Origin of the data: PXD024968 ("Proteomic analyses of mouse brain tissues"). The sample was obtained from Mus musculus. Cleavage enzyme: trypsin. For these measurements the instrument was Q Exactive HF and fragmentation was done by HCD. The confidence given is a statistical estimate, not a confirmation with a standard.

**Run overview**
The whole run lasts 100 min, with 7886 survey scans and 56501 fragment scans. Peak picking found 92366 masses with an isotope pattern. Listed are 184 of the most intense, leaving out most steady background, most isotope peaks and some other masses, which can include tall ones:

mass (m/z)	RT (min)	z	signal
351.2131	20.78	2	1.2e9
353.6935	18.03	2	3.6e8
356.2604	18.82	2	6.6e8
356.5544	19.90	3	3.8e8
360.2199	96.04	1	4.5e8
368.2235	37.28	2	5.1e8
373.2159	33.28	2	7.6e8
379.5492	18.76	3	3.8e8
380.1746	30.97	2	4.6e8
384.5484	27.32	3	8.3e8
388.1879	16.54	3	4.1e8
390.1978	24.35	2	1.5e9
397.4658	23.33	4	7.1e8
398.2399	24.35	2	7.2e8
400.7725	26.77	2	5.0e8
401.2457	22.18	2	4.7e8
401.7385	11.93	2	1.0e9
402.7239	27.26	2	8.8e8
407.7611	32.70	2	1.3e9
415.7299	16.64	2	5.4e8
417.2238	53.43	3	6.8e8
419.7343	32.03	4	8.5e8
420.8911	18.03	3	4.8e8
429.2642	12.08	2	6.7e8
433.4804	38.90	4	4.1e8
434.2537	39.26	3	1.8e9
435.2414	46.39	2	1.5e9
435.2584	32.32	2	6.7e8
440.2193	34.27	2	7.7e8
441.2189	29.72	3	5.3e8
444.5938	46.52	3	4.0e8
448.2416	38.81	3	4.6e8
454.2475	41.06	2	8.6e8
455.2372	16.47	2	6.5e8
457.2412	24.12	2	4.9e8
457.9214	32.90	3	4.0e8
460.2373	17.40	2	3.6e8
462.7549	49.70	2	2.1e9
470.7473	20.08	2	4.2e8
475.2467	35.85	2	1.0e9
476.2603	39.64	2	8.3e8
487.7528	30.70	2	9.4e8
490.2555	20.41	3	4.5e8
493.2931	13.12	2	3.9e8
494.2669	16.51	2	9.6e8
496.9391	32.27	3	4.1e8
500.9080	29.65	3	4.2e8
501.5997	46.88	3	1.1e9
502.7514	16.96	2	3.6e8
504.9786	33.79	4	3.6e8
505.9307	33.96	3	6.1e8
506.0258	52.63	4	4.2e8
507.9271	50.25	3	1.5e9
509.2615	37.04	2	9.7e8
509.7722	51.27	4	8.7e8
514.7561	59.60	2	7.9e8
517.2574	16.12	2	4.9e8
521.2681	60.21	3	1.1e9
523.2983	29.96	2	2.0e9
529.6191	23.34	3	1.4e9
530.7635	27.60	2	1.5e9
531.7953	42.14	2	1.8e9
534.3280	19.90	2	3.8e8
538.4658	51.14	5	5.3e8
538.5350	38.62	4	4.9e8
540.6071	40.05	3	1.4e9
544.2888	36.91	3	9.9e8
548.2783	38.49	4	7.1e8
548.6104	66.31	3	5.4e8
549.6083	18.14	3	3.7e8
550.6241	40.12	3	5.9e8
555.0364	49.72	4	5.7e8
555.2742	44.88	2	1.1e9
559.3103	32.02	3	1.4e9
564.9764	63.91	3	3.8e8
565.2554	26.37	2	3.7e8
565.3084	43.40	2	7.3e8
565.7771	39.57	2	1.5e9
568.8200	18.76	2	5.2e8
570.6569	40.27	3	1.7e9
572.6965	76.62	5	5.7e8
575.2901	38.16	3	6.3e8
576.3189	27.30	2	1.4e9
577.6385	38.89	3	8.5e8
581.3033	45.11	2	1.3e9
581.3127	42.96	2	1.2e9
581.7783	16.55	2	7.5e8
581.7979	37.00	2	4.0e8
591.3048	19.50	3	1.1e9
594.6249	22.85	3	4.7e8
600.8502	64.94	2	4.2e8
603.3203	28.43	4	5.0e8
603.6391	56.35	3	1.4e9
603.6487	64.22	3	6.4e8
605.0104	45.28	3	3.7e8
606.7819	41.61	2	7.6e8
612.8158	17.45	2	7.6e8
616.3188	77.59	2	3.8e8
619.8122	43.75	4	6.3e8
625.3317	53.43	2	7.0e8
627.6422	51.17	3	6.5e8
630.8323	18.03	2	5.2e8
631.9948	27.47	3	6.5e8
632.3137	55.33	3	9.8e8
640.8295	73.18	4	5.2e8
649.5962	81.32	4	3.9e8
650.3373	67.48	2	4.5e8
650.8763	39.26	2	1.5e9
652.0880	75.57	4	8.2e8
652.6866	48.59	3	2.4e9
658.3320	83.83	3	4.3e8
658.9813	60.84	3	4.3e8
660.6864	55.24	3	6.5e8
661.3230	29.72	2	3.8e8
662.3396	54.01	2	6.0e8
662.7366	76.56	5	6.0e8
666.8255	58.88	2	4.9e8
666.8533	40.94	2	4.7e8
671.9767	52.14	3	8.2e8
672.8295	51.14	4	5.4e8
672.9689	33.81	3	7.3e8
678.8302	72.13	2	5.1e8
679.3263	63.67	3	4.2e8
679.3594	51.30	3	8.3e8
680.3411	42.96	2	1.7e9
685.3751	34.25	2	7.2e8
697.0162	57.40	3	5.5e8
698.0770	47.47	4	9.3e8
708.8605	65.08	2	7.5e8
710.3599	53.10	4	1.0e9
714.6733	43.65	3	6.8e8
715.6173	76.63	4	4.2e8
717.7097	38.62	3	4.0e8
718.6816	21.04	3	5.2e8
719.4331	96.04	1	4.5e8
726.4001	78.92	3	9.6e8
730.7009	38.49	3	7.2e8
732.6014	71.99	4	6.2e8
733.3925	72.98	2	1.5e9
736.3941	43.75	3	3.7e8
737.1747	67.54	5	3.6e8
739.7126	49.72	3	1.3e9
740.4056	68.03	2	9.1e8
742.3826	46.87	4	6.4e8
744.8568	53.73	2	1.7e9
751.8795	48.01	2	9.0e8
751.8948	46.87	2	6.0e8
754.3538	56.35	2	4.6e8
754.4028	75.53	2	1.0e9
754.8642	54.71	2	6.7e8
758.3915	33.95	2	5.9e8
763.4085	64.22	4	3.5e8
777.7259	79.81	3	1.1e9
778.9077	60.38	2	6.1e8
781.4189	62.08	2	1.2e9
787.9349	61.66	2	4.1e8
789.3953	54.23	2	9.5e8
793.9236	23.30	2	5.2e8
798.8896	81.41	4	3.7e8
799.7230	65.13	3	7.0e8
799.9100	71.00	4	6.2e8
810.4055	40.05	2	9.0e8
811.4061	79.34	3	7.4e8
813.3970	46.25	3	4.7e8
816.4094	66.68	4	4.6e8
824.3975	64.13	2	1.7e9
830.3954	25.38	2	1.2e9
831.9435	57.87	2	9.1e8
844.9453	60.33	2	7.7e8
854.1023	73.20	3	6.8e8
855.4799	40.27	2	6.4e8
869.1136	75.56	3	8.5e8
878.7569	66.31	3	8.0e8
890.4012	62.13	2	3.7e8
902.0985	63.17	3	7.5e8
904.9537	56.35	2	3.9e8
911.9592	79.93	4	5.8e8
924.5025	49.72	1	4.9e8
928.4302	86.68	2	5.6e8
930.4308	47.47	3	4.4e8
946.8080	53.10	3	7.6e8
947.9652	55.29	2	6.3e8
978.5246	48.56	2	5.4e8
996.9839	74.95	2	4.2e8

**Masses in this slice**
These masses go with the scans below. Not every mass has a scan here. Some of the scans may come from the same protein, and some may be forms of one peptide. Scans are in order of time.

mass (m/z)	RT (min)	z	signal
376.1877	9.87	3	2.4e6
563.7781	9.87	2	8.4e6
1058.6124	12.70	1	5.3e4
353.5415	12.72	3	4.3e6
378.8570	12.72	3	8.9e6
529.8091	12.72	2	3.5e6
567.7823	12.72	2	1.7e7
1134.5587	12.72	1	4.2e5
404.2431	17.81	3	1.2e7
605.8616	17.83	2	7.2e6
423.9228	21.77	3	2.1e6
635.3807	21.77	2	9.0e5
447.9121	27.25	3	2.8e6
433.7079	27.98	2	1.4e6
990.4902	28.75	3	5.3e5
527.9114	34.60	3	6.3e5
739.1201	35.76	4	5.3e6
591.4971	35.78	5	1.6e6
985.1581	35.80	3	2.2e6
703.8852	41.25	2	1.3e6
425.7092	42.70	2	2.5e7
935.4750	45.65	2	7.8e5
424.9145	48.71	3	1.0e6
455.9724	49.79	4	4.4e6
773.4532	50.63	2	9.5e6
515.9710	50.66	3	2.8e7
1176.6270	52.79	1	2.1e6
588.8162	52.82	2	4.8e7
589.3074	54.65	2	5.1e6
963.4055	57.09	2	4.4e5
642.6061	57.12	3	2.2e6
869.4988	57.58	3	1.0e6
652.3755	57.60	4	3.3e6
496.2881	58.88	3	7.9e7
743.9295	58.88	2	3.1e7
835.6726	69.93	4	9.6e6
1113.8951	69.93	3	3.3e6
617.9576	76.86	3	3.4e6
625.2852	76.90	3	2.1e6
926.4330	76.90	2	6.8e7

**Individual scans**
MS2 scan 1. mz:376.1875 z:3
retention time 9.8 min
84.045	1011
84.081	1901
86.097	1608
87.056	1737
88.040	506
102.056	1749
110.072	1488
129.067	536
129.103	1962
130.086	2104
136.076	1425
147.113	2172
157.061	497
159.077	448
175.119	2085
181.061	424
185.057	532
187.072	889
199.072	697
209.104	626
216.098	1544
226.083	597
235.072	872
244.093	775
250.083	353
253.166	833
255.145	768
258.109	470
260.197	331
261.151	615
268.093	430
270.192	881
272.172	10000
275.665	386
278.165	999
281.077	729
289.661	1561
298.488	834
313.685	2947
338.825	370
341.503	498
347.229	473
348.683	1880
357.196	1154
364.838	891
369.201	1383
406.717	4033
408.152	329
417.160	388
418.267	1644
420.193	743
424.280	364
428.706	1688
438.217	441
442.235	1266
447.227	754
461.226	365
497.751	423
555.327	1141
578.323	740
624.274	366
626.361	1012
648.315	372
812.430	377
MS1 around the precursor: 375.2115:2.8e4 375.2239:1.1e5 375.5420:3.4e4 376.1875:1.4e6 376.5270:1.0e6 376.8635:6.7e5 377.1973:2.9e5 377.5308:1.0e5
Candidate peptides:
  NEAGEAHASIK (0.99)
From: Myosin-binding protein C, slow-type (Mybpc1, A0A571BEN1)
Fragment ions: 84.045 E-H2O immonium, 84.081 K-NH3 immonium, 86.097 L/I immonium, 87.056 a(1), 102.056 E immonium, 110.072 H immonium, 129.103 y(1)-H2O, 130.086 y(1)-NH3, 147.113 y(1), 216.098 a(2), 226.083 b(2)-H2O, 244.093 b(2), 258.109 int EAG, 260.197 y(2), 278.165 y(5)^2, 313.685 y(6)^2, 347.229 y(3), 369.201 y(7)-H2O^2, 406.717 y(8)^2, 418.267 y(4), 442.235 y(9)^2, 497.751 y(10)-H2O^2, 555.327 y(5), 626.361 y(6), 812.430 y(8)

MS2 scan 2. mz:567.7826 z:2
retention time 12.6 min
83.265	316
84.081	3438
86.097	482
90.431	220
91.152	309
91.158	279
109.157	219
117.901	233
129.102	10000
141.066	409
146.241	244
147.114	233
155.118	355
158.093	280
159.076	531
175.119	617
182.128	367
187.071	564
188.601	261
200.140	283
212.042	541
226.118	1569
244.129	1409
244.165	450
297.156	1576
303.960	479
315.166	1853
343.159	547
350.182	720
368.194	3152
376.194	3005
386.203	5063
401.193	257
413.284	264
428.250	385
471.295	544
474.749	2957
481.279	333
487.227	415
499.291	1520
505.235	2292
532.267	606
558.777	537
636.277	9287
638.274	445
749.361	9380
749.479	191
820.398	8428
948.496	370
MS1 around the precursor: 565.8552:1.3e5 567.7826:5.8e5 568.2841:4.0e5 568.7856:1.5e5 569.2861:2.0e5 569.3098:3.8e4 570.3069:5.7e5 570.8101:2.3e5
Candidate peptides:
  ADKAIMEGSGR (0.99)
From: Myosin-binding protein C, slow-type (Mybpc1, A0A571BEN1)
Fragment ions: 84.081 K-NH3 immonium, 86.097 L/I immonium, 158.093 y(1)-NH3, 159.076 a(2), 175.119 y(1), 187.071 b(2), 200.140 int KA, 244.129 int DK, 297.156 b(3)-H2O, 315.166 b(3), 368.194 b(4)-H2O, 376.194 y(4), 386.203 b(4), 428.250 int DKAI, 471.295 a(5), 474.749 y(9)^2, 481.279 b(5)-H2O, 487.227 y(5)-H2O, 499.291 b(5), 505.235 y(5), 532.267 y(10)^2, 558.777 p-H2O^2, 636.277 y(6), 749.361 y(7), 820.398 y(8), 948.496 y(9)

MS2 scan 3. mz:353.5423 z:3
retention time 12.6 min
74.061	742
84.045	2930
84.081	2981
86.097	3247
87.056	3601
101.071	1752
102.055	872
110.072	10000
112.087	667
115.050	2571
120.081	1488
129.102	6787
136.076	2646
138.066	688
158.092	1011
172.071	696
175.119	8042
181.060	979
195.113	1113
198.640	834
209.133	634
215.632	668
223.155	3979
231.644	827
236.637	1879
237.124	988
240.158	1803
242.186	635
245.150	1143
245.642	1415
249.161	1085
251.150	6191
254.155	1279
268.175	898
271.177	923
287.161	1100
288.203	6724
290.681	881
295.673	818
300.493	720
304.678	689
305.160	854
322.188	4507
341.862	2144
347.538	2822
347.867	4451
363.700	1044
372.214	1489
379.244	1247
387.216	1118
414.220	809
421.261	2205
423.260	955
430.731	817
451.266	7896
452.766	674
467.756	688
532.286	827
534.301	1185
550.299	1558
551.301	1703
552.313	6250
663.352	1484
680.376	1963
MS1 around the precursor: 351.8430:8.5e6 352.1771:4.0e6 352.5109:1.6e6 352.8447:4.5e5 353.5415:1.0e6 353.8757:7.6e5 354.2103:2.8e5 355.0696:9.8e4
Candidate peptides:
  HLKQTYIR (0.99)
From: Myosin-binding protein C, slow-type (Mybpc1, A0A571BEN1)
Fragment ions: 74.061 T immonium, 84.045 Q-NH3 immonium, 84.081 K-NH3 immonium, 86.097 L/I immonium, 101.071 Q immonium, 110.072 H immonium, 112.087 R-NH3 immonium, 136.076 Y immonium, 158.092 y(1)-NH3, 175.119 y(1), 223.155 a(2), 242.186 int LK, 245.150 b(4)-H2O^2, 245.642 b(4)-NH3^2, 251.150 b(2), 254.155 b(4)^2, 271.177 y(2)-NH3, 288.203 y(2), 295.673 b(5)-H2O^2, 304.678 b(5)^2, 347.538 p-H2O^3, 347.867 p-NH3^3, 379.244 b(3), 451.266 y(3), 452.766 y(7)-NH3^2, 534.301 y(4)-H2O, 552.313 y(4), 663.352 y(5)-NH3, 680.376 y(5)

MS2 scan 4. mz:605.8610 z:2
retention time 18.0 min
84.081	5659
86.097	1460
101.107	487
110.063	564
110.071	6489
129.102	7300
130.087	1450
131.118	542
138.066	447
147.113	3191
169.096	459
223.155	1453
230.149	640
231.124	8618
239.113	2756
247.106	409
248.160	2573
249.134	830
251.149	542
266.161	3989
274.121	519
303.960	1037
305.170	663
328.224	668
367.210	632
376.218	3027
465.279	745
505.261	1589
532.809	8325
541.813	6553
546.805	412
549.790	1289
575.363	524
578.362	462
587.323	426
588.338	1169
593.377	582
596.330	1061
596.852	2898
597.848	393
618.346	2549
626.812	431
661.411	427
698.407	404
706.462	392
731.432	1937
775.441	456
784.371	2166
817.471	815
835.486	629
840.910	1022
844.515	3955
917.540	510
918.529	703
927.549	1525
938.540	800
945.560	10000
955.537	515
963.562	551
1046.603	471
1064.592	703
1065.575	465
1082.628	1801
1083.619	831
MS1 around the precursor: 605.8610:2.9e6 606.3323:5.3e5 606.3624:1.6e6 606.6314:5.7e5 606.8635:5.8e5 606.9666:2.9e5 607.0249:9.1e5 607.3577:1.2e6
Candidate peptides:
  KHTLIIEGATK (0.99)
From: Myosin-binding protein C, slow-type (Mybpc1, A0A571BEN1)
Fragment ions: 84.081 K-NH3 immonium, 86.097 L/I immonium, 101.107 a(1), 110.071 H immonium, 129.102 y(1)-H2O, 130.087 y(1)-NH3, 147.113 y(1), 230.149 y(2)-H2O, 239.113 int HT, 248.160 y(2), 249.134 b(2)-NH3, 266.161 b(2), 328.224 int TLI, 367.210 b(3), 376.218 y(4), 465.279 int HTLI, 505.261 y(5), 532.809 b(10)^2, 541.813 y(10)^2, 575.363 b(5)-H2O, 593.377 b(5), 596.852 p-H2O^2, 618.346 y(6), 706.462 b(6), 731.432 y(7), 844.515 y(8), 927.549 y(9)-H2O, 945.560 y(9), 963.562 b(9), 1046.603 b(10)-H2O, 1082.628 y(10)

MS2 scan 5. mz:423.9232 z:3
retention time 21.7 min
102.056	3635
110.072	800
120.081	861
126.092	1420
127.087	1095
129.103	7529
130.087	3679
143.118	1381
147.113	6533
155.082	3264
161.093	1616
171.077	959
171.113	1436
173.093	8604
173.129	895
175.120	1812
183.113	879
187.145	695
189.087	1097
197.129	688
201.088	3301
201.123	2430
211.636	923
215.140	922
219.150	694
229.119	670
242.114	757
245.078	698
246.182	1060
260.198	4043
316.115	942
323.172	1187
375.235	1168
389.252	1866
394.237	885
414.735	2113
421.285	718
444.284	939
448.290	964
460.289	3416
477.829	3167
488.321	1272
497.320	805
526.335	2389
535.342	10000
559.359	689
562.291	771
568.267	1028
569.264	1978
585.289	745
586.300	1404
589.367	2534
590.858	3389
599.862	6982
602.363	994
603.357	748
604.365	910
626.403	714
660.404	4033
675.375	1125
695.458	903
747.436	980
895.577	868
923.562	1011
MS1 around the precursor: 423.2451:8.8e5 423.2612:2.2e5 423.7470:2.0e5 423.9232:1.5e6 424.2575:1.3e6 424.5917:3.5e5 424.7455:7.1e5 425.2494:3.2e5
Candidate peptides:
  AEDLLRKPTVK (0.99)
From: Myosin-binding protein C, slow-type (Mybpc1, A0A571BEN1)
Fragment ions: 102.056 E immonium, 129.103 y(1)-H2O, 130.087 y(1)-NH3, 147.113 y(1), 173.093 a(2), 173.129 int TV-CO, 183.113 int TV-H2O, 201.088 b(2), 201.123 int TV, 229.119 int DL, 245.078 int ED, 246.182 y(2), 316.115 b(3), 421.285 y(7)^2, 444.284 y(4), 477.829 y(8)^2, 526.335 y(9)-H2O^2, 535.342 y(9)^2, 590.858 y(10)-H2O^2, 599.862 y(10)^2
Apparently also in the isolation window: TSATLTVR/2 at m/z 424.75, with 175.120 y(1), 189.087 b(2), 375.235 y(3), 488.321 y(4), 589.367 y(5), 660.404 y(6), 747.436 y(7)

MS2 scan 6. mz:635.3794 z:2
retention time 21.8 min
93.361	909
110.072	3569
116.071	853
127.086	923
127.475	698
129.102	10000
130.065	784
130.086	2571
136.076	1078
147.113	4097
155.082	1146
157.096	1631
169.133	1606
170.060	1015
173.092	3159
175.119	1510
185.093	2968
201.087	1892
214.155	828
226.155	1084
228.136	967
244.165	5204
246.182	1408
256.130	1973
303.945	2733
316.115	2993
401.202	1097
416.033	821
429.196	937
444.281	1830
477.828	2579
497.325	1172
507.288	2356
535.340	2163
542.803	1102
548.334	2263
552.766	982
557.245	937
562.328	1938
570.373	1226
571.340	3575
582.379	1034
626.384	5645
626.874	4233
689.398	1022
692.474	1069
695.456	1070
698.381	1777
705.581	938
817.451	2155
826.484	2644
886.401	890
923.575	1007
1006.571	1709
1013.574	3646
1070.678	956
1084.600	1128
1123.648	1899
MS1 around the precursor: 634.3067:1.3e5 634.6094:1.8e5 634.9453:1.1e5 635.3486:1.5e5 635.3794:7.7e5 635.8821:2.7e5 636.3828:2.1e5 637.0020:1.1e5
The same neutral mass as scan 5, at another charge and at about the same time. Shared peaks include that scan's b(2), b(3), y(1), y(2), y(4), y(8)^2 and y(9)^2.
Candidate peptides:
  AEDLLRKPTVK (0.99)
From: Myosin-binding protein C, slow-type (Mybpc1, A0A571BEN1)
Fragment ions: 129.102 y(1)-H2O, 130.086 y(1)-NH3, 147.113 y(1), 173.092 a(2), 201.087 b(2), 246.182 y(2), 316.115 b(3), 401.202 a(4), 429.196 b(4), 444.281 y(4), 477.828 y(8)^2, 535.340 y(9)^2, 562.328 b(10)^2, 626.874 p-NH3^2, 698.381 b(6), 826.484 b(7), 1006.571 b(9)-H2O, 1123.648 b(10)

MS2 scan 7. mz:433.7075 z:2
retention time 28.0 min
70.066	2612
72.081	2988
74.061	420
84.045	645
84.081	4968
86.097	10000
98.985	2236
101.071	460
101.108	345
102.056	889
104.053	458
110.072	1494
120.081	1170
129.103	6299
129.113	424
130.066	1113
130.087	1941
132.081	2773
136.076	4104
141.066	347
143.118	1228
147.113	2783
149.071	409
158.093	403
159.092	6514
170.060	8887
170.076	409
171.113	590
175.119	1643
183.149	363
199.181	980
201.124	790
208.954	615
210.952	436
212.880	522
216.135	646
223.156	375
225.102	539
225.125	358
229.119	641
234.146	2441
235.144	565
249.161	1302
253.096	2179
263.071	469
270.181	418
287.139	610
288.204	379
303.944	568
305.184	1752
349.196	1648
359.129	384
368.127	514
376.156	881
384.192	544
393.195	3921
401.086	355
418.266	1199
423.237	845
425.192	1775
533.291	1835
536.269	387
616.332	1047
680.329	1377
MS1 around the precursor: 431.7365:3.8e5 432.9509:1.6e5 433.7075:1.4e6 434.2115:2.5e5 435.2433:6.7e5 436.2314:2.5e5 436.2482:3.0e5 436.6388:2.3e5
Candidate peptides:
  WM[Oxidation]DLASK (0.99)
From: Myosin-binding protein C, slow-type (Mybpc1, A0A571BEN1)
Fragment ions: 84.081 K-NH3 immonium, 86.097 L/I immonium, 101.108 K immonium, 104.053 M immonium, 129.103 y(1)-H2O, 130.087 y(1)-NH3, 147.113 y(1), 159.092 W immonium, 201.124 y(4)-NH3^2, 216.135 y(2)-H2O, 234.146 y(2), 305.184 y(3), 376.156 int M[Oxidation]DL, 418.266 y(4), 425.192 p-NH3^2, 533.291 y(5), 616.332 y(6)-CH4SO, 680.329 y(6)

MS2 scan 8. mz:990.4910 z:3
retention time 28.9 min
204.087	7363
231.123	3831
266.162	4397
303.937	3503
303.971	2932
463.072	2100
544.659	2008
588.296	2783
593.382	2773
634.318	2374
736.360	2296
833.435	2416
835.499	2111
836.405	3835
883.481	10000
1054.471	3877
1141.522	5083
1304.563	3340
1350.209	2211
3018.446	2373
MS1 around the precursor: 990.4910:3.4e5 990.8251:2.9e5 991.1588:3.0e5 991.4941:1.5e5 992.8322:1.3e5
Candidate peptides:
  KHTLIIEGATKADSAEYSAM[Oxidation]TTGGQSSAK (0.90)
From: Myosin-binding protein C, slow-type (Mybpc1, A0A571BEN1)
Fragment ions: 266.162 b(2), 593.382 b(5), 634.318 y(7), 833.435 b(16)^2, 835.499 b(7), 836.405 y(9), 1054.471 y(11), 1141.522 y(12), 1304.563 y(13)

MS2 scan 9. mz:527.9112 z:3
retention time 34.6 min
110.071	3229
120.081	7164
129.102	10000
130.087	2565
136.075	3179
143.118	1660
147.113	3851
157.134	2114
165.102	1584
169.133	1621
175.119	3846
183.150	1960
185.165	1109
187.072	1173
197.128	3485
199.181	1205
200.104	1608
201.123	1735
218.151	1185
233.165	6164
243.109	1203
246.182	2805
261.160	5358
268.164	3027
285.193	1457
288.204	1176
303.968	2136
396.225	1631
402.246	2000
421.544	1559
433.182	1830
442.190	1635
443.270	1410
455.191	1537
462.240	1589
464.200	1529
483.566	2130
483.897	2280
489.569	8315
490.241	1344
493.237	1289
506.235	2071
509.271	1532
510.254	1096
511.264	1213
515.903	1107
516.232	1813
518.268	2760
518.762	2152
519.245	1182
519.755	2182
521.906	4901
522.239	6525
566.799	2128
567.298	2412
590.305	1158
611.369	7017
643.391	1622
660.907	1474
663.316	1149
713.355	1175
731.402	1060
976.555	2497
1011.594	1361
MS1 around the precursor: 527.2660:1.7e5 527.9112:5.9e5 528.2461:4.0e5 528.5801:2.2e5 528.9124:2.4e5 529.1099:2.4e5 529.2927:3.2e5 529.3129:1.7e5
Candidate peptides:
  DGEEIDKNQINIR with a calcium ion in place of two protons (+37.947 Da) (unlocalised) (0.70)
  none of these (0.30)
From: Myosin-binding protein C, slow-type (Mybpc1, A0A571BEN1), if the peptide is right
Fragment ions: 175.119 y(1), 288.204 y(2), 402.246 y(3), 443.270 y(7)^2, 489.569 y(12)^3, 519.755 y(8)^2, 521.906 p-H2O^3, 522.239 p-NH3^3, 567.298 y(9)-H2O^2, 643.391 y(5)

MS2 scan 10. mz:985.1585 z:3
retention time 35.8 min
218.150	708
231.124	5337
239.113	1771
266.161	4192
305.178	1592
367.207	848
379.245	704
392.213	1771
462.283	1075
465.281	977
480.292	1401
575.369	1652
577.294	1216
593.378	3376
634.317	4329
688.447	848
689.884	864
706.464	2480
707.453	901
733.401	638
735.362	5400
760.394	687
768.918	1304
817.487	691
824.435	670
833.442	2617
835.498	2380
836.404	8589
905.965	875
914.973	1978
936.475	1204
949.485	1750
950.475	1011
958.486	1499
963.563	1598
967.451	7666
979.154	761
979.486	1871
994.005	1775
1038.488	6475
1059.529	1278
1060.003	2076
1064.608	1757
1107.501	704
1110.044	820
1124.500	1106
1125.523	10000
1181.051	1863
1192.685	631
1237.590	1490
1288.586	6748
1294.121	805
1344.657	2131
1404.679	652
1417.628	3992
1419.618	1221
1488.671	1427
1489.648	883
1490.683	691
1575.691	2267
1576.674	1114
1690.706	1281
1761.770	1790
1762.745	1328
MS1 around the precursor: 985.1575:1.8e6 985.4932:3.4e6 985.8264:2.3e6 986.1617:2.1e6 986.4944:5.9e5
Against scan 8, this peptide measures about 16.00 Da lighter. Shared peaks include that scan's b(2), b(5), b(7), b(16)^2, y(7) and y(9). Moved by the same mass: scan 8's y(11) to 1038.488, y(12) to 1125.523, y(13) to 1288.586.
Candidate peptides:
  KHTLIIEGATKADSAEYSAMTTGGQSSAK (0.98)
From: Myosin-binding protein C, slow-type (Mybpc1, A0A571BEN1)
Fragment ions: 218.150 y(2), 239.113 int HT, 266.161 b(2), 305.178 y(3), 367.207 b(3), 392.213 y(4), 462.283 b(4)-H2O, 465.281 int HTLI, 480.292 b(4), 575.369 b(5)-H2O, 577.294 y(6), 593.378 b(5), 634.317 y(7), 688.447 b(6)-H2O, 689.884 b(13)^2, 706.464 b(6), 733.401 b(14)^2, 735.362 y(8), 768.918 b(15)^2, 817.487 b(7)-H2O, 824.435 b(16)-H2O^2, 833.442 b(16)^2, 835.498 b(7), 836.404 y(9), 905.965 b(17)-H2O^2, 914.973 b(17)^2, 949.485 b(18)-H2O^2, 958.486 b(18)^2, 963.563 b(9), 967.451 y(10), 979.154 p-H2O^3, 979.486 p-NH3^3, 994.005 b(19)^2, 1038.488 y(11), 1059.529 b(20)^2, 1060.003 y(22)^2, 1064.608 b(10), 1107.501 y(12)-H2O, 1110.044 b(21)^2, 1124.500 y(23)^2, 1125.523 y(12), 1181.051 y(24)^2, 1192.685 b(11), 1237.590 y(25)^2, 1288.586 y(13), 1294.121 y(26)^2, 1344.657 y(27)^2, 1404.679 y(28)-NH3^2, 1417.628 y(14), 1488.671 y(15), 1575.691 y(16), 1690.706 y(17), 1761.770 y(18)

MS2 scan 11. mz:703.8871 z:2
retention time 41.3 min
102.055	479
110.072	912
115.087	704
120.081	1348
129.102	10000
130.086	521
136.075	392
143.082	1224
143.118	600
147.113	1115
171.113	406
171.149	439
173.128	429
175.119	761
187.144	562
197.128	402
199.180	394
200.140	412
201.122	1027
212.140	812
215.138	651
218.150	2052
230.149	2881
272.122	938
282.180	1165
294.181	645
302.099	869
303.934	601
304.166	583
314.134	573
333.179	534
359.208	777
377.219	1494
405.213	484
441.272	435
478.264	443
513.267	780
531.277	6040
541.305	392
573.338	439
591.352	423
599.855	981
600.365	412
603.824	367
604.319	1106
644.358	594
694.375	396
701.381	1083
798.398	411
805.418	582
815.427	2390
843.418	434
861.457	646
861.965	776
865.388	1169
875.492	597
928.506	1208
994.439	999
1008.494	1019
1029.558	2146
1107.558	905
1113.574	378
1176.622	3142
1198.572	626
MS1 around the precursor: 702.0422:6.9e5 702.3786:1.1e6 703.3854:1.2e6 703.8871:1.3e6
Candidate peptides:
  TKFTINGLPTDAK with an M+1 precursor (0.99)
From: Myosin-binding protein C, slow-type (Mybpc1, A0A571BEN1)
Fragment ions: 120.081 F immonium, 129.102 y(1)-H2O, 130.086 y(1)-NH3, 143.118 int GL-CO, 147.113 y(1), 171.113 int GL, 187.144 int TI-CO, 197.128 int TI-H2O, 200.140 y(2)-H2O, 201.122 y(2)-NH3, 212.140 b(2)-H2O, 215.138 int TI, 218.150 y(2), 230.149 b(2), 314.134 int PTD, 333.179 y(3), 359.208 b(3)-H2O, 377.219 b(3), 478.264 b(4), 513.267 y(5)-H2O, 531.277 y(5), 573.338 b(5)-H2O, 591.352 b(5), 644.358 y(6), 694.375 p-H2O^2, 701.381 y(7), 798.398 y(8)-NH3, 815.427 y(8), 875.492 b(8), 928.506 y(9), 1029.558 y(10), 1176.622 y(11)

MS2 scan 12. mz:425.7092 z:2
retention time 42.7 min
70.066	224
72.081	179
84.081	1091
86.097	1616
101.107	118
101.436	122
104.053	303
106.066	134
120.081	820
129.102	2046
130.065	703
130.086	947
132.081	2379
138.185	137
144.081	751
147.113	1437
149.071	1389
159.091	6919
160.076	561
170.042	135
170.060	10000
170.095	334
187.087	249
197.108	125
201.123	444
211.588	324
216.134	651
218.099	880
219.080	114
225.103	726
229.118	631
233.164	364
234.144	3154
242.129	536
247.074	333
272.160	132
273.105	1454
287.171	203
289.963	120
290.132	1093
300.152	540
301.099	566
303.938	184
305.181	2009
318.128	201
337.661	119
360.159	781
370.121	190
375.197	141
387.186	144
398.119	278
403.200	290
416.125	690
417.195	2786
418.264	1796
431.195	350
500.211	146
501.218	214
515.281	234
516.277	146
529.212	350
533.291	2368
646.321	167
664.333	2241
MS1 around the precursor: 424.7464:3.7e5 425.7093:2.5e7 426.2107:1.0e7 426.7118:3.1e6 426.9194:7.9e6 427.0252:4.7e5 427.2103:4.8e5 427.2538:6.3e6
Compared with scan 7, this peptide measures about 16.00 Da lighter. The peaks in common include scan 7's y(1), y(2), y(3), y(4) and y(5). Shifted by that mass: that scan's y(6) to 664.333.
Candidate peptides:
  WMDLASK (0.99)
From: Myosin-binding protein C, slow-type (Mybpc1, A0A571BEN1)
Fragment ions: 84.081 K-NH3 immonium, 86.097 L/I immonium, 101.107 K immonium, 104.053 M immonium, 129.102 y(1)-H2O, 130.086 y(1)-NH3, 147.113 y(1), 159.091 W immonium, 201.123 y(4)-NH3^2, 216.134 y(2)-H2O, 219.080 int MD-CO, 229.118 int DL, 234.144 y(2), 247.074 int MD, 272.160 int LAS, 287.171 y(3)-H2O, 290.132 a(2), 300.152 int DLA, 305.181 y(3), 318.128 b(2), 360.159 int MDL, 387.186 int DLAS, 417.195 p-NH3^2, 418.264 y(4), 431.195 int MDLA, 515.281 y(5)-H2O, 533.291 y(5), 646.321 y(6)-H2O, 664.333 y(6)

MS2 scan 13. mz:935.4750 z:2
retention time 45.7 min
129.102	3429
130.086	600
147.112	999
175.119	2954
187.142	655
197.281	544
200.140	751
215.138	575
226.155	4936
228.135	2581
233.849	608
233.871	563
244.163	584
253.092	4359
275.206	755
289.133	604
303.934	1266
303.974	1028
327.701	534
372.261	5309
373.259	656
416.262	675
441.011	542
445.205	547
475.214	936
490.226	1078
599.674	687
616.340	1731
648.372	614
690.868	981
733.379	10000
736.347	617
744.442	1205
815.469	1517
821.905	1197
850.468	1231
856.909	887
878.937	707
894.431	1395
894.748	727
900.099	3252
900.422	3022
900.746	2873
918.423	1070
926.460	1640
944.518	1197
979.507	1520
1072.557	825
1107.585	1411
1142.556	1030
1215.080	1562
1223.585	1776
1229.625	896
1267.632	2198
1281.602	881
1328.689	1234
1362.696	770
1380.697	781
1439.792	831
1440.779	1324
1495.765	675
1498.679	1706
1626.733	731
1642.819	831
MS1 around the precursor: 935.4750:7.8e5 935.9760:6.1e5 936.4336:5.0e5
Candidate peptides:
  LNFDLC[Carbamidomethyl]KETTFEPKK (0.99)
From: Myosin-binding protein C, slow-type (Mybpc1, A0A571BEN1)
Fragment ions: 129.102 y(1)-H2O, 130.086 y(1)-NH3, 147.112 y(1), 200.140 a(2), 228.135 b(2), 275.206 y(2), 372.261 y(3), 490.226 b(4), 648.372 y(5), 690.868 y(11)^2, 821.905 y(13)^2, 850.468 y(7), 878.937 y(14)^2, 926.460 p-H2O^2, 979.507 y(8), 1107.585 y(9), 1267.632 y(10), 1362.696 y(11)-H2O, 1380.697 y(11), 1495.765 y(12), 1498.679 b(12), 1642.819 y(13)

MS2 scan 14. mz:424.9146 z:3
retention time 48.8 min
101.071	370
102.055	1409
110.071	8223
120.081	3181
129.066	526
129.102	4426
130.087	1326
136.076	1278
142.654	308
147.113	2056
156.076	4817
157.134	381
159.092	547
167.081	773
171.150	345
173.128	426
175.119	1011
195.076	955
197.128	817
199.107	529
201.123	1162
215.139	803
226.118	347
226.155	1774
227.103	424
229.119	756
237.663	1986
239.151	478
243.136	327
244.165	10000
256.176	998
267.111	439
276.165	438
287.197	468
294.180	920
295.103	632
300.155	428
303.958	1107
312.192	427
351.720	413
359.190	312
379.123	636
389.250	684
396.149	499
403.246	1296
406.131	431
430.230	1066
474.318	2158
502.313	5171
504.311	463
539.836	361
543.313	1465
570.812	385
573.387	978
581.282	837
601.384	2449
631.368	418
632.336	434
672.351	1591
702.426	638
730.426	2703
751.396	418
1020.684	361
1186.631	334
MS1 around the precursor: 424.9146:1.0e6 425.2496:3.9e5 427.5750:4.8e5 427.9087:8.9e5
Candidate peptides:
  VRFVVELADPK (0.99)
From: Myosin-binding protein C, slow-type (Mybpc1, A0A571BEN1)
Fragment ions: 102.055 E immonium, 120.081 b(2)-NH3^2, 129.102 y(1)-H2O, 130.087 y(1)-NH3, 147.113 y(1), 201.123 int VE-CO, 215.139 int EL-CO, 226.155 y(2)-H2O, 229.119 int VE, 239.151 b(2)-NH3, 243.136 int EL, 244.165 y(2), 256.176 b(2), 300.155 int LAD, 359.190 y(3), 403.246 b(3), 430.230 y(4), 474.318 a(4), 502.313 b(4), 543.313 y(5), 573.387 a(5), 601.384 b(5), 672.351 y(6), 702.426 a(6), 730.426 b(6)

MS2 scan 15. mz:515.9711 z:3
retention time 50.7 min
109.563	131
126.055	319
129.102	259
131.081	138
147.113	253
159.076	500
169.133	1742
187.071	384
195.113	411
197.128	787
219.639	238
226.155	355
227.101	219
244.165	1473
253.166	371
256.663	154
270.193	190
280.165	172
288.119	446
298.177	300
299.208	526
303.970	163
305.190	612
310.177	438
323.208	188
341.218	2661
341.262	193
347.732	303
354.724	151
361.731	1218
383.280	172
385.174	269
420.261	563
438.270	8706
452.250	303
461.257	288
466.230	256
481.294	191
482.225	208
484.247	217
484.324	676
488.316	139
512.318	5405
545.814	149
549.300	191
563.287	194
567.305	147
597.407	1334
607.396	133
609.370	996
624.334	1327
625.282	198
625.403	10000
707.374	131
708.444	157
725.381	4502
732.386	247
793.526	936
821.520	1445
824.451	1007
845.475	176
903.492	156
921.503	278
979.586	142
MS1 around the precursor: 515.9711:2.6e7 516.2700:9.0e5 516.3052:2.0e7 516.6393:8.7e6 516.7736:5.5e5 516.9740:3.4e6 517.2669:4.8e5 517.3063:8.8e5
Candidate peptides:
  LRLEIPVTGEPPPK (0.99)
From: Myosin-binding protein C, slow-type (Mybpc1, A0A571BEN1)
Fragment ions: 129.102 y(1)-H2O, 131.081 int TG-CO, 147.113 y(1), 159.076 int TG, 169.133 int PV-CO, 187.071 int GE, 195.113 int PP, 197.128 int PV, 219.639 y(4)^2, 226.155 y(2)-H2O, 227.101 int EP, 244.165 y(2), 253.166 b(2)-NH3, 256.663 b(4)^2, 270.193 b(2), 280.165 int PVT-H2O, 288.119 int TGE, 298.177 int PVT, 323.208 y(3)-H2O, 341.218 y(3), 361.731 b(6)^2, 383.280 b(3), 385.174 int TGEP, 420.261 y(4)-H2O, 438.270 y(4), 452.250 y(9)-H2O^2, 461.257 y(9)^2, 481.294 b(9)-H2O^2, 484.324 a(4), 512.318 b(4), 545.814 b(10)-H2O^2, 549.300 y(5)-H2O, 597.407 a(5), 607.396 b(5)-H2O, 624.334 y(6), 625.403 b(5), 707.374 y(7)-H2O, 725.381 y(7), 793.526 a(7), 821.520 b(7), 824.451 y(8), 903.492 y(9)-H2O, 921.503 y(9), 979.586 b(9)

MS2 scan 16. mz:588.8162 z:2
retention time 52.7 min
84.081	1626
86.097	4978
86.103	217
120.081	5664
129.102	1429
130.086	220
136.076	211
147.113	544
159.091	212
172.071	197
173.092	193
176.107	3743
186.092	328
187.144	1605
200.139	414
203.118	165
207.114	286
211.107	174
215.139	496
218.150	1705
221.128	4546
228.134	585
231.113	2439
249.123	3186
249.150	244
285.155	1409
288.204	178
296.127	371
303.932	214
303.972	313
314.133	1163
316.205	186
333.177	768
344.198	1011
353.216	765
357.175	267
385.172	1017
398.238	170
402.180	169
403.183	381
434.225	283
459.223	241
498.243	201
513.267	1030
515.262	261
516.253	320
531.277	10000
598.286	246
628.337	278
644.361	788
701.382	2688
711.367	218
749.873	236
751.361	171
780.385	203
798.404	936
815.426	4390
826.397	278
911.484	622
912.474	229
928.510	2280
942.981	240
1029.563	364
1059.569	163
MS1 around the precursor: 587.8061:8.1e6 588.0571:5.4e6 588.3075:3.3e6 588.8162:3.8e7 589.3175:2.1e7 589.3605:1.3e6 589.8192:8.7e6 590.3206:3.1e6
Candidate peptides:
  FTINGLPTDAK (0.99)
From: Myosin-binding protein C, slow-type (Mybpc1, A0A571BEN1)
Fragment ions: 84.081 K-NH3 immonium, 86.097 L/I immonium, 120.081 F immonium, 129.102 y(1)-H2O, 130.086 y(1)-NH3, 147.113 y(1), 172.071 int NG, 187.144 int TI-CO, 200.139 y(2)-H2O, 215.139 int TI, 218.150 y(2), 221.128 a(2), 228.134 int IN, 231.113 b(2)-H2O, 249.123 b(2), 285.155 int ING, 296.127 int PTD-H2O, 314.133 int PTD, 333.177 y(3), 344.198 b(3)-H2O, 385.172 int PTDA, 398.238 int INGL, 434.225 y(4), 459.223 b(4)-NH3, 513.267 y(5)-H2O, 515.262 b(5)-H2O, 531.277 y(5), 644.361 y(6), 701.382 y(7), 798.404 y(8)-NH3, 815.426 y(8), 911.484 y(9)-NH3, 928.510 y(9), 1029.563 y(10)

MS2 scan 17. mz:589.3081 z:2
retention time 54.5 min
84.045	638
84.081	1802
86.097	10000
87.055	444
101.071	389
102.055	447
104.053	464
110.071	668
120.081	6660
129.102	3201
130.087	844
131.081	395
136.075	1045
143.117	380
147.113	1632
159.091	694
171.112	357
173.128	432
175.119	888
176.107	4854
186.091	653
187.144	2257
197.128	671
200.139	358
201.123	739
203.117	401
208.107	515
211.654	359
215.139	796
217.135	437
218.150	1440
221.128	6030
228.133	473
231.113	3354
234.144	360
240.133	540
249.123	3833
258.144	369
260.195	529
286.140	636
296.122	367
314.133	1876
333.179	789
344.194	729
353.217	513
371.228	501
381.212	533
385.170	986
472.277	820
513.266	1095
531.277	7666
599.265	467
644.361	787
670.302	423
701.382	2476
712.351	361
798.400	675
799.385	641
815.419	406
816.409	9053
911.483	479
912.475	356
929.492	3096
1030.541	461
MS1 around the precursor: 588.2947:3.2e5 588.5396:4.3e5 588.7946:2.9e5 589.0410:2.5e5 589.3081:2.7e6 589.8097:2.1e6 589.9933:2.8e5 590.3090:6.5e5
Relative to scan 16, the neutral mass is about 0.98 Da heavier. Recurring here: scan 16's b(2), y(1), y(2), y(3), y(5), y(6) and y(7). Shifted by that mass: scan 16's y(8) to 816.409, y(9) to 929.492, y(10) to 1030.541.
Candidate peptides:
  FTIN[Deamidated]GLPTDAK (0.99)
From: Myosin-binding protein C, slow-type (Mybpc1, A0A571BEN1)
Fragment ions: 84.081 K-NH3 immonium, 86.097 L/I immonium, 120.081 F immonium, 129.102 y(1)-H2O, 130.087 y(1)-NH3, 143.117 int GL-CO, 147.113 y(1), 171.112 int GL, 187.144 int TI-CO, 197.128 int TI-H2O, 200.139 y(2)-H2O, 201.123 y(2)-NH3, 215.139 int TI, 218.150 y(2), 221.128 a(2), 231.113 b(2)-H2O, 249.123 b(2), 286.140 int IN[Deamidated]G, 296.122 int PTD-H2O, 314.133 int PTD, 333.179 y(3), 344.194 b(3)-H2O, 385.170 int PTDA, 513.266 y(5)-H2O, 531.277 y(5), 644.361 y(6), 701.382 y(7), 798.400 y(8)-H2O, 799.385 y(8)-NH3, 816.409 y(8), 911.483 y(9)-H2O, 912.475 y(9)-NH3, 929.492 y(9), 1030.541 y(10)

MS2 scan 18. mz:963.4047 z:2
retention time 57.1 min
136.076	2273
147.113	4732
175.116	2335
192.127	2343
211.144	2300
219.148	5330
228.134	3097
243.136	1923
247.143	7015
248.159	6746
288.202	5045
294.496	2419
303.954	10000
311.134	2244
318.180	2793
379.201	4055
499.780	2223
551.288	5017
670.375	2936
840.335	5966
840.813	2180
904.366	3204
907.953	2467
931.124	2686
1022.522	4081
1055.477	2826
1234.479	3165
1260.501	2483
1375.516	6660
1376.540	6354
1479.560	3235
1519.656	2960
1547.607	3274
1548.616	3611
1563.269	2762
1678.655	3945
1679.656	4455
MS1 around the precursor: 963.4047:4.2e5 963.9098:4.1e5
Candidate peptides:
  VFAENMC[Carbamidomethyl]GLSEDATMTK, carrying a sodium ion in place of a proton (+21.982 Da) at an undetermined site (0.90)
From: Myosin-binding protein C, slow-type (Mybpc1, A0A571BEN1)
Fragment ions: 147.113 y(1), 219.148 a(2), 247.143 b(2), 248.159 y(2), 318.180 b(3), 379.201 y(3), 551.288 y(5), 840.335 y(15)^2, 904.366 y(8), 1260.501 b(11), 1375.516 b(12), 1479.560 y(13), 1547.607 b(14), 1548.616 b(14) M+1, 1678.655 b(15), 1679.656 y(15)

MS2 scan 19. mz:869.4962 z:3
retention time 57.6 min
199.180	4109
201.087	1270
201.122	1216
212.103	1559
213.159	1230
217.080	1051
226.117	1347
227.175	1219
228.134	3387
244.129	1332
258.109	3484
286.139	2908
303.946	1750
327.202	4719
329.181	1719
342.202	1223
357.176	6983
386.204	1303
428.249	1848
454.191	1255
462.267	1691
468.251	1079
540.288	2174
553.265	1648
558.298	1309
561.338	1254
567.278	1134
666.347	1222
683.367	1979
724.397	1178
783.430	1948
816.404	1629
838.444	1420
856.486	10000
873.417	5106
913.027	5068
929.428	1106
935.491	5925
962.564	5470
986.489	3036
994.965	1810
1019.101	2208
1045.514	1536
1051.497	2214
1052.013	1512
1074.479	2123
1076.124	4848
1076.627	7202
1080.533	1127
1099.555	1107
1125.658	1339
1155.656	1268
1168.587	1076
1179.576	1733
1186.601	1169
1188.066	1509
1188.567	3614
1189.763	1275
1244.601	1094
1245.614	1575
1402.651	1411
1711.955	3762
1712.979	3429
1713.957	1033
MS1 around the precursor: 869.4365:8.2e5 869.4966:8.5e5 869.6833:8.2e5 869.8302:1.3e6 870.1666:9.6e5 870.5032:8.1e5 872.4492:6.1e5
Candidate peptides:
  VGEAVNLVIPFQGKPRPELTWKK (0.90)
From: Myosin-binding protein C, slow-type (Mybpc1, A0A571BEN1)
Fragment ions: 258.109 int GEA, 286.139 b(3), 327.202 int VNL, 329.181 a(4), 357.176 b(4), 553.265 b(6)-NH3, 666.347 b(7)-NH3, 683.367 b(7), 856.486 y(14)^2, 913.027 y(15)^2, 962.564 y(16)^2, 1019.101 y(17)^2, 1076.124 y(18)^2, 1076.627 y(18)^2 M+1, 1125.658 y(19)^2, 1711.955 y(14)

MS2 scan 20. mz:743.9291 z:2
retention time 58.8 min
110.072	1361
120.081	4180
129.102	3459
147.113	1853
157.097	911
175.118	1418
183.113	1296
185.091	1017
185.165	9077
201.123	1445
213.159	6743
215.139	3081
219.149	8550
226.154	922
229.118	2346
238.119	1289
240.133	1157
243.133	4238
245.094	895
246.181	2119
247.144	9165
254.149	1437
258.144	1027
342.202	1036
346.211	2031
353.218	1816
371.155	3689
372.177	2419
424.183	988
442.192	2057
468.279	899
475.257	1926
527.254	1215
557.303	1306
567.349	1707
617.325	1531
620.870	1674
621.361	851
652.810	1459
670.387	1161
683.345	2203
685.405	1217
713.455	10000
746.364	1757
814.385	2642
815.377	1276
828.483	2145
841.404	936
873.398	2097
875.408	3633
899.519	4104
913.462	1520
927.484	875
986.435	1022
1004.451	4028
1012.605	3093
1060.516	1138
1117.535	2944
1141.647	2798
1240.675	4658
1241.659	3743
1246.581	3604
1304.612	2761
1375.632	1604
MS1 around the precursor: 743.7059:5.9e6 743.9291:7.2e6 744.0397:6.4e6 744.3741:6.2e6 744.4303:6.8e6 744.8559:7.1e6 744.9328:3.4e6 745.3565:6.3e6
Candidate peptides:
  FVVELADPKLEVK (0.99)
From: Myosin-binding protein C, slow-type (Mybpc1, A0A571BEN1)
Fragment ions: 120.081 F immonium, 129.102 y(1)-H2O, 147.113 y(1), 219.149 a(2), 246.181 y(2), 247.144 b(2), 342.202 int VEL, 346.211 b(3), 468.279 int PKLE, 475.257 b(4), 567.349 int PKLEV, 713.455 y(6), 828.483 y(7), 899.519 y(8), 1012.605 y(9), 1141.647 y(10)
Apparently also in the isolation window: IEELEEEIEAER/2 at m/z 744.86, with 175.118 y(1), 243.133 b(2), 372.177 b(3), 617.325 y(5), 746.364 y(6), 875.408 y(7), 1004.451 y(8), 1117.535 y(9), 1246.581 y(10)

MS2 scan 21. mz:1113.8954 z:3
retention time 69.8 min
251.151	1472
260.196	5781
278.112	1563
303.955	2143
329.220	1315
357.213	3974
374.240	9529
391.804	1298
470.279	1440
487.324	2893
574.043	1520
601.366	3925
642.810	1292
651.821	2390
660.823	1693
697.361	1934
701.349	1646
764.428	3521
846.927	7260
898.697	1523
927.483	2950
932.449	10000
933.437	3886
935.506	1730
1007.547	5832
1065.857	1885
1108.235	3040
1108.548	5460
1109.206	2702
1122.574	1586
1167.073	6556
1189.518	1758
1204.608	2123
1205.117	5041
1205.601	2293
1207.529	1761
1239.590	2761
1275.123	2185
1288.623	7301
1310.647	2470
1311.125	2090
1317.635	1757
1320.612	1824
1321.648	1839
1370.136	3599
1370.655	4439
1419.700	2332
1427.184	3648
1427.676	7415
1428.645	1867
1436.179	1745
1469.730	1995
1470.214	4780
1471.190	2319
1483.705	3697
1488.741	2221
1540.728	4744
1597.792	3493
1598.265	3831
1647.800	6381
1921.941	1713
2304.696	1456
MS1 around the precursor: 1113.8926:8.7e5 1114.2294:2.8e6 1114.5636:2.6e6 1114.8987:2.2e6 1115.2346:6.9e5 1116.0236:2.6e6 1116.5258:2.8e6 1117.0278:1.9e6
Candidate peptides:
  IRAESYPDSSTLVIDVAERDDSGVYNINLK (0.90)
From: Myosin-binding protein C, slow-type (Mybpc1, A0A571BEN1)
Fragment ions: 260.196 y(2), 278.112 int YN, 357.213 y(3)-NH3, 374.240 y(3), 470.279 b(4), 487.324 y(4), 601.366 y(5), 651.821 b(12)-H2O^2, 660.823 b(12)^2, 697.361 y(12)^2, 701.349 b(13)-H2O^2, 764.428 y(6), 846.927 y(15)^2, 932.449 b(8), 1007.547 y(9), 1108.235 p-NH3^3, 1122.574 y(10), 1167.073 b(21)^2, 1204.608 y(22)^2, 1205.117 y(22)^2 M+1, 1288.623 b(24)^2, 1310.647 y(24)^2, 1370.136 b(25)^2, 1419.700 b(13), 1427.184 b(26)^2, 1427.676 b(26)^2 M+1, 1483.705 b(27)^2, 1540.728 b(28)^2, 1647.800 b(15)

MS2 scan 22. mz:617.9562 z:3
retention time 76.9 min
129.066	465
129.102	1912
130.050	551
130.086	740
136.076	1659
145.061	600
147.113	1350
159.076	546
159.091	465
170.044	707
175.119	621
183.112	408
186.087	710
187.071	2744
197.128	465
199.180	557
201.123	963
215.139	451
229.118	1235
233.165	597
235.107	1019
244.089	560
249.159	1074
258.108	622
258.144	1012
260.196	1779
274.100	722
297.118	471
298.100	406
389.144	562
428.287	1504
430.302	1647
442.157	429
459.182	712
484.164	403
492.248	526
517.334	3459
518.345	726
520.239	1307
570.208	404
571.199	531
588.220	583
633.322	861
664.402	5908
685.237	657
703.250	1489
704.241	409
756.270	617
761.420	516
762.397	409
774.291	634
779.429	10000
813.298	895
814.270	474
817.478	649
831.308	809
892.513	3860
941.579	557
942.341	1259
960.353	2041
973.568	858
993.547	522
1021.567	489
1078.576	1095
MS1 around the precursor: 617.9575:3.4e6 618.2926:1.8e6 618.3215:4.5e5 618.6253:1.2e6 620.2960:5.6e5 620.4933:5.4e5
Candidate peptides:
  SGEGQEDAGELDFSGLLK (0.99)
From: Myosin-binding protein C, slow-type (Mybpc1, A0A571BEN1)
Fragment ions: 129.066 int AG, 129.102 y(1)-H2O, 130.086 y(1)-NH3, 145.061 b(2), 147.113 y(1), 159.076 int GE-CO, 186.087 int GQ, 187.071 int GE, 201.123 int LD-CO, 229.118 int LD, 235.107 int FS, 258.108 int QE, 258.144 int SGL, 260.196 y(2), 274.100 b(3), 430.302 y(4), 442.157 b(5)-NH3, 459.182 b(5), 517.334 y(5), 571.199 b(6)-NH3, 588.220 b(6), 664.402 y(6), 685.237 b(7)-H2O, 703.250 b(7), 761.420 y(7)-H2O, 762.397 y(7)-NH3, 774.291 b(8), 779.429 y(7), 813.298 b(9)-H2O, 831.308 b(9), 892.513 y(8), 942.341 b(10)-H2O, 960.353 b(10), 1078.576 y(10)

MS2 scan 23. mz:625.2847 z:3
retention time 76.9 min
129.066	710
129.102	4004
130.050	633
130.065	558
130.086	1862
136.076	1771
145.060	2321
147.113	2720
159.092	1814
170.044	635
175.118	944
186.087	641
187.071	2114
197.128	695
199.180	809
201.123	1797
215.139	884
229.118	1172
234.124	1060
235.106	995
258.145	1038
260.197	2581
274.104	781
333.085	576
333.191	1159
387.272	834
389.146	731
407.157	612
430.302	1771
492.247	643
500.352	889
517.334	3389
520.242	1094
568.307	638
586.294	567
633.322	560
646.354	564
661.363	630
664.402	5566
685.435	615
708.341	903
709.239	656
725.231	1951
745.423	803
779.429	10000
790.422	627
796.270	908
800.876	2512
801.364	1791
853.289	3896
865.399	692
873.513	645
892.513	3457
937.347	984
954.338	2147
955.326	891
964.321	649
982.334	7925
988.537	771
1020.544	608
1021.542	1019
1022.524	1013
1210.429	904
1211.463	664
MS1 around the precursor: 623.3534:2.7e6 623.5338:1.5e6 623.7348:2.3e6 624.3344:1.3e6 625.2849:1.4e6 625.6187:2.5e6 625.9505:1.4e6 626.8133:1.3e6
Relative to scan 22, the neutral mass is about 21.99 Da heavier. Recurring here: that scan's b(3), y(1), y(2), y(4), y(5), y(6), y(7) and y(8). Shifted by that mass: that scan's b(7) to 725.231, b(8) to 796.270, b(9) to 853.289, b(10) to 982.334.
Candidate peptides:
  SGEGQEDAGELDFSGLLK plus a sodium ion in place of a proton (+21.982 Da), site not determined (0.90)
From: Myosin-binding protein C, slow-type (Mybpc1, A0A571BEN1)
Fragment ions: 129.066 int AG, 129.102 y(1)-H2O, 130.086 y(1)-NH3, 145.060 b(2), 147.113 y(1), 186.087 int GQ, 187.071 int GE, 201.123 int LD-CO, 229.118 int LD, 235.106 int FS, 258.145 int SGL, 260.197 y(2), 274.104 b(3), 407.157 int DFSG, 430.302 y(4), 517.334 y(5), 664.402 y(6), 708.341 y(13)^2, 725.231 b(7), 779.429 y(7), 796.270 b(8), 800.876 y(15)^2, 853.289 b(9), 865.399 y(16)^2, 892.513 y(8), 954.338 a(10), 964.321 b(10)-H2O, 982.334 b(10)

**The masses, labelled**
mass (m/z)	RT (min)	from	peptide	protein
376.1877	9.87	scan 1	NEAGEAHASIK	Mybpc1
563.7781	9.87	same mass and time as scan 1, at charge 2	NEAGEAHASIK	Mybpc1
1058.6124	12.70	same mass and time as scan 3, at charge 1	HLKQTYIR	Mybpc1
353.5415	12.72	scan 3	HLKQTYIR	Mybpc1
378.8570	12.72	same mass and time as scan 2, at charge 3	ADKAIMEGSGR	Mybpc1
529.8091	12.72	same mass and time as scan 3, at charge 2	HLKQTYIR	Mybpc1
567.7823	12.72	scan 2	ADKAIMEGSGR	Mybpc1
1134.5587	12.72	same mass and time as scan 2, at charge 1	ADKAIMEGSGR	Mybpc1
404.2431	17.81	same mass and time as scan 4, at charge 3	KHTLIIEGATK	Mybpc1
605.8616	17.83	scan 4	KHTLIIEGATK	Mybpc1
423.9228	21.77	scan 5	AEDLLRKPTVK	Mybpc1
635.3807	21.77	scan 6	AEDLLRKPTVK	Mybpc1
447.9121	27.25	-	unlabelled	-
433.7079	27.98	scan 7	WM[Oxidation]DLASK	Mybpc1
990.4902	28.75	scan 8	KHTLIIEGATKADSAEYSAM[Oxidation]TTGGQSSAK	Mybpc1
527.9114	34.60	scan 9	DGEEIDKNQINIR plus a calcium ion in place of two protons (+37.947 Da), site not determined (uncertain)	Mybpc1, if the peptide is right
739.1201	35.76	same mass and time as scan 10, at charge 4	KHTLIIEGATKADSAEYSAMTTGGQSSAK	Mybpc1
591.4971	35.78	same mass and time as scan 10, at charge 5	KHTLIIEGATKADSAEYSAMTTGGQSSAK	Mybpc1
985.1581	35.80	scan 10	KHTLIIEGATKADSAEYSAMTTGGQSSAK	Mybpc1
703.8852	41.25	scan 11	TKFTINGLPTDAK with an M+1 precursor	Mybpc1
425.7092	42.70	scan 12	WMDLASK	Mybpc1
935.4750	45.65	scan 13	LNFDLC[Carbamidomethyl]KETTFEPKK	Mybpc1
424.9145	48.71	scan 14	VRFVVELADPK	Mybpc1
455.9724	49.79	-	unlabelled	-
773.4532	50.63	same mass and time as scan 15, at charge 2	LRLEIPVTGEPPPK	Mybpc1
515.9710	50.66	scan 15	LRLEIPVTGEPPPK	Mybpc1
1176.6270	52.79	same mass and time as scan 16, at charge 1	FTINGLPTDAK	Mybpc1
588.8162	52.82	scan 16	FTINGLPTDAK	Mybpc1
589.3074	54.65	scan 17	FTIN[Deamidated]GLPTDAK	Mybpc1
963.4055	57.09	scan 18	VFAENMC[Carbamidomethyl]GLSEDATMTK with a sodium ion in place of a proton (+21.982 Da) (unlocalised)	Mybpc1
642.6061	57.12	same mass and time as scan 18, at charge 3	VFAENMC[Carbamidomethyl]GLSEDATMTK and a sodium ion in place of a proton (+21.982 Da), position not fixed by the fragments	Mybpc1
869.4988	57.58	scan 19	VGEAVNLVIPFQGKPRPELTWKK	Mybpc1
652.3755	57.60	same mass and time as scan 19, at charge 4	VGEAVNLVIPFQGKPRPELTWKK	Mybpc1
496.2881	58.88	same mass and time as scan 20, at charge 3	FVVELADPKLEVK	Mybpc1
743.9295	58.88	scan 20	FVVELADPKLEVK	Mybpc1
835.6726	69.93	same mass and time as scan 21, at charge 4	IRAESYPDSSTLVIDVAERDDSGVYNINLK	Mybpc1
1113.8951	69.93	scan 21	IRAESYPDSSTLVIDVAERDDSGVYNINLK	Mybpc1
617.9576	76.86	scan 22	SGEGQEDAGELDFSGLLK	Mybpc1
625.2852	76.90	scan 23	SGEGQEDAGELDFSGLLK and a sodium ion in place of a proton (+21.982 Da), position not fixed by the fragments	Mybpc1
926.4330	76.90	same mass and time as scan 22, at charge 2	SGEGQEDAGELDFSGLLK	Mybpc1

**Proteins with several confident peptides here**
- Scans 1, 2, 3, 4, 5, 6, 7, 8, 10, 11, 12, 13, 14, 15, 16, 17, 18, 19, 20, 21, 22 and 23: 17 peptides of Myosin-binding protein C, slow-type (Mybpc1, A0A571BEN1). These scans cover residues 70-80, 86-92, 165-182, 257-271, 384-412, 530-543, 549-600, 656-670, 762-774, 813-820, 822-844 and 974-990 of its 1139 residues. Scan 9 may belong here too.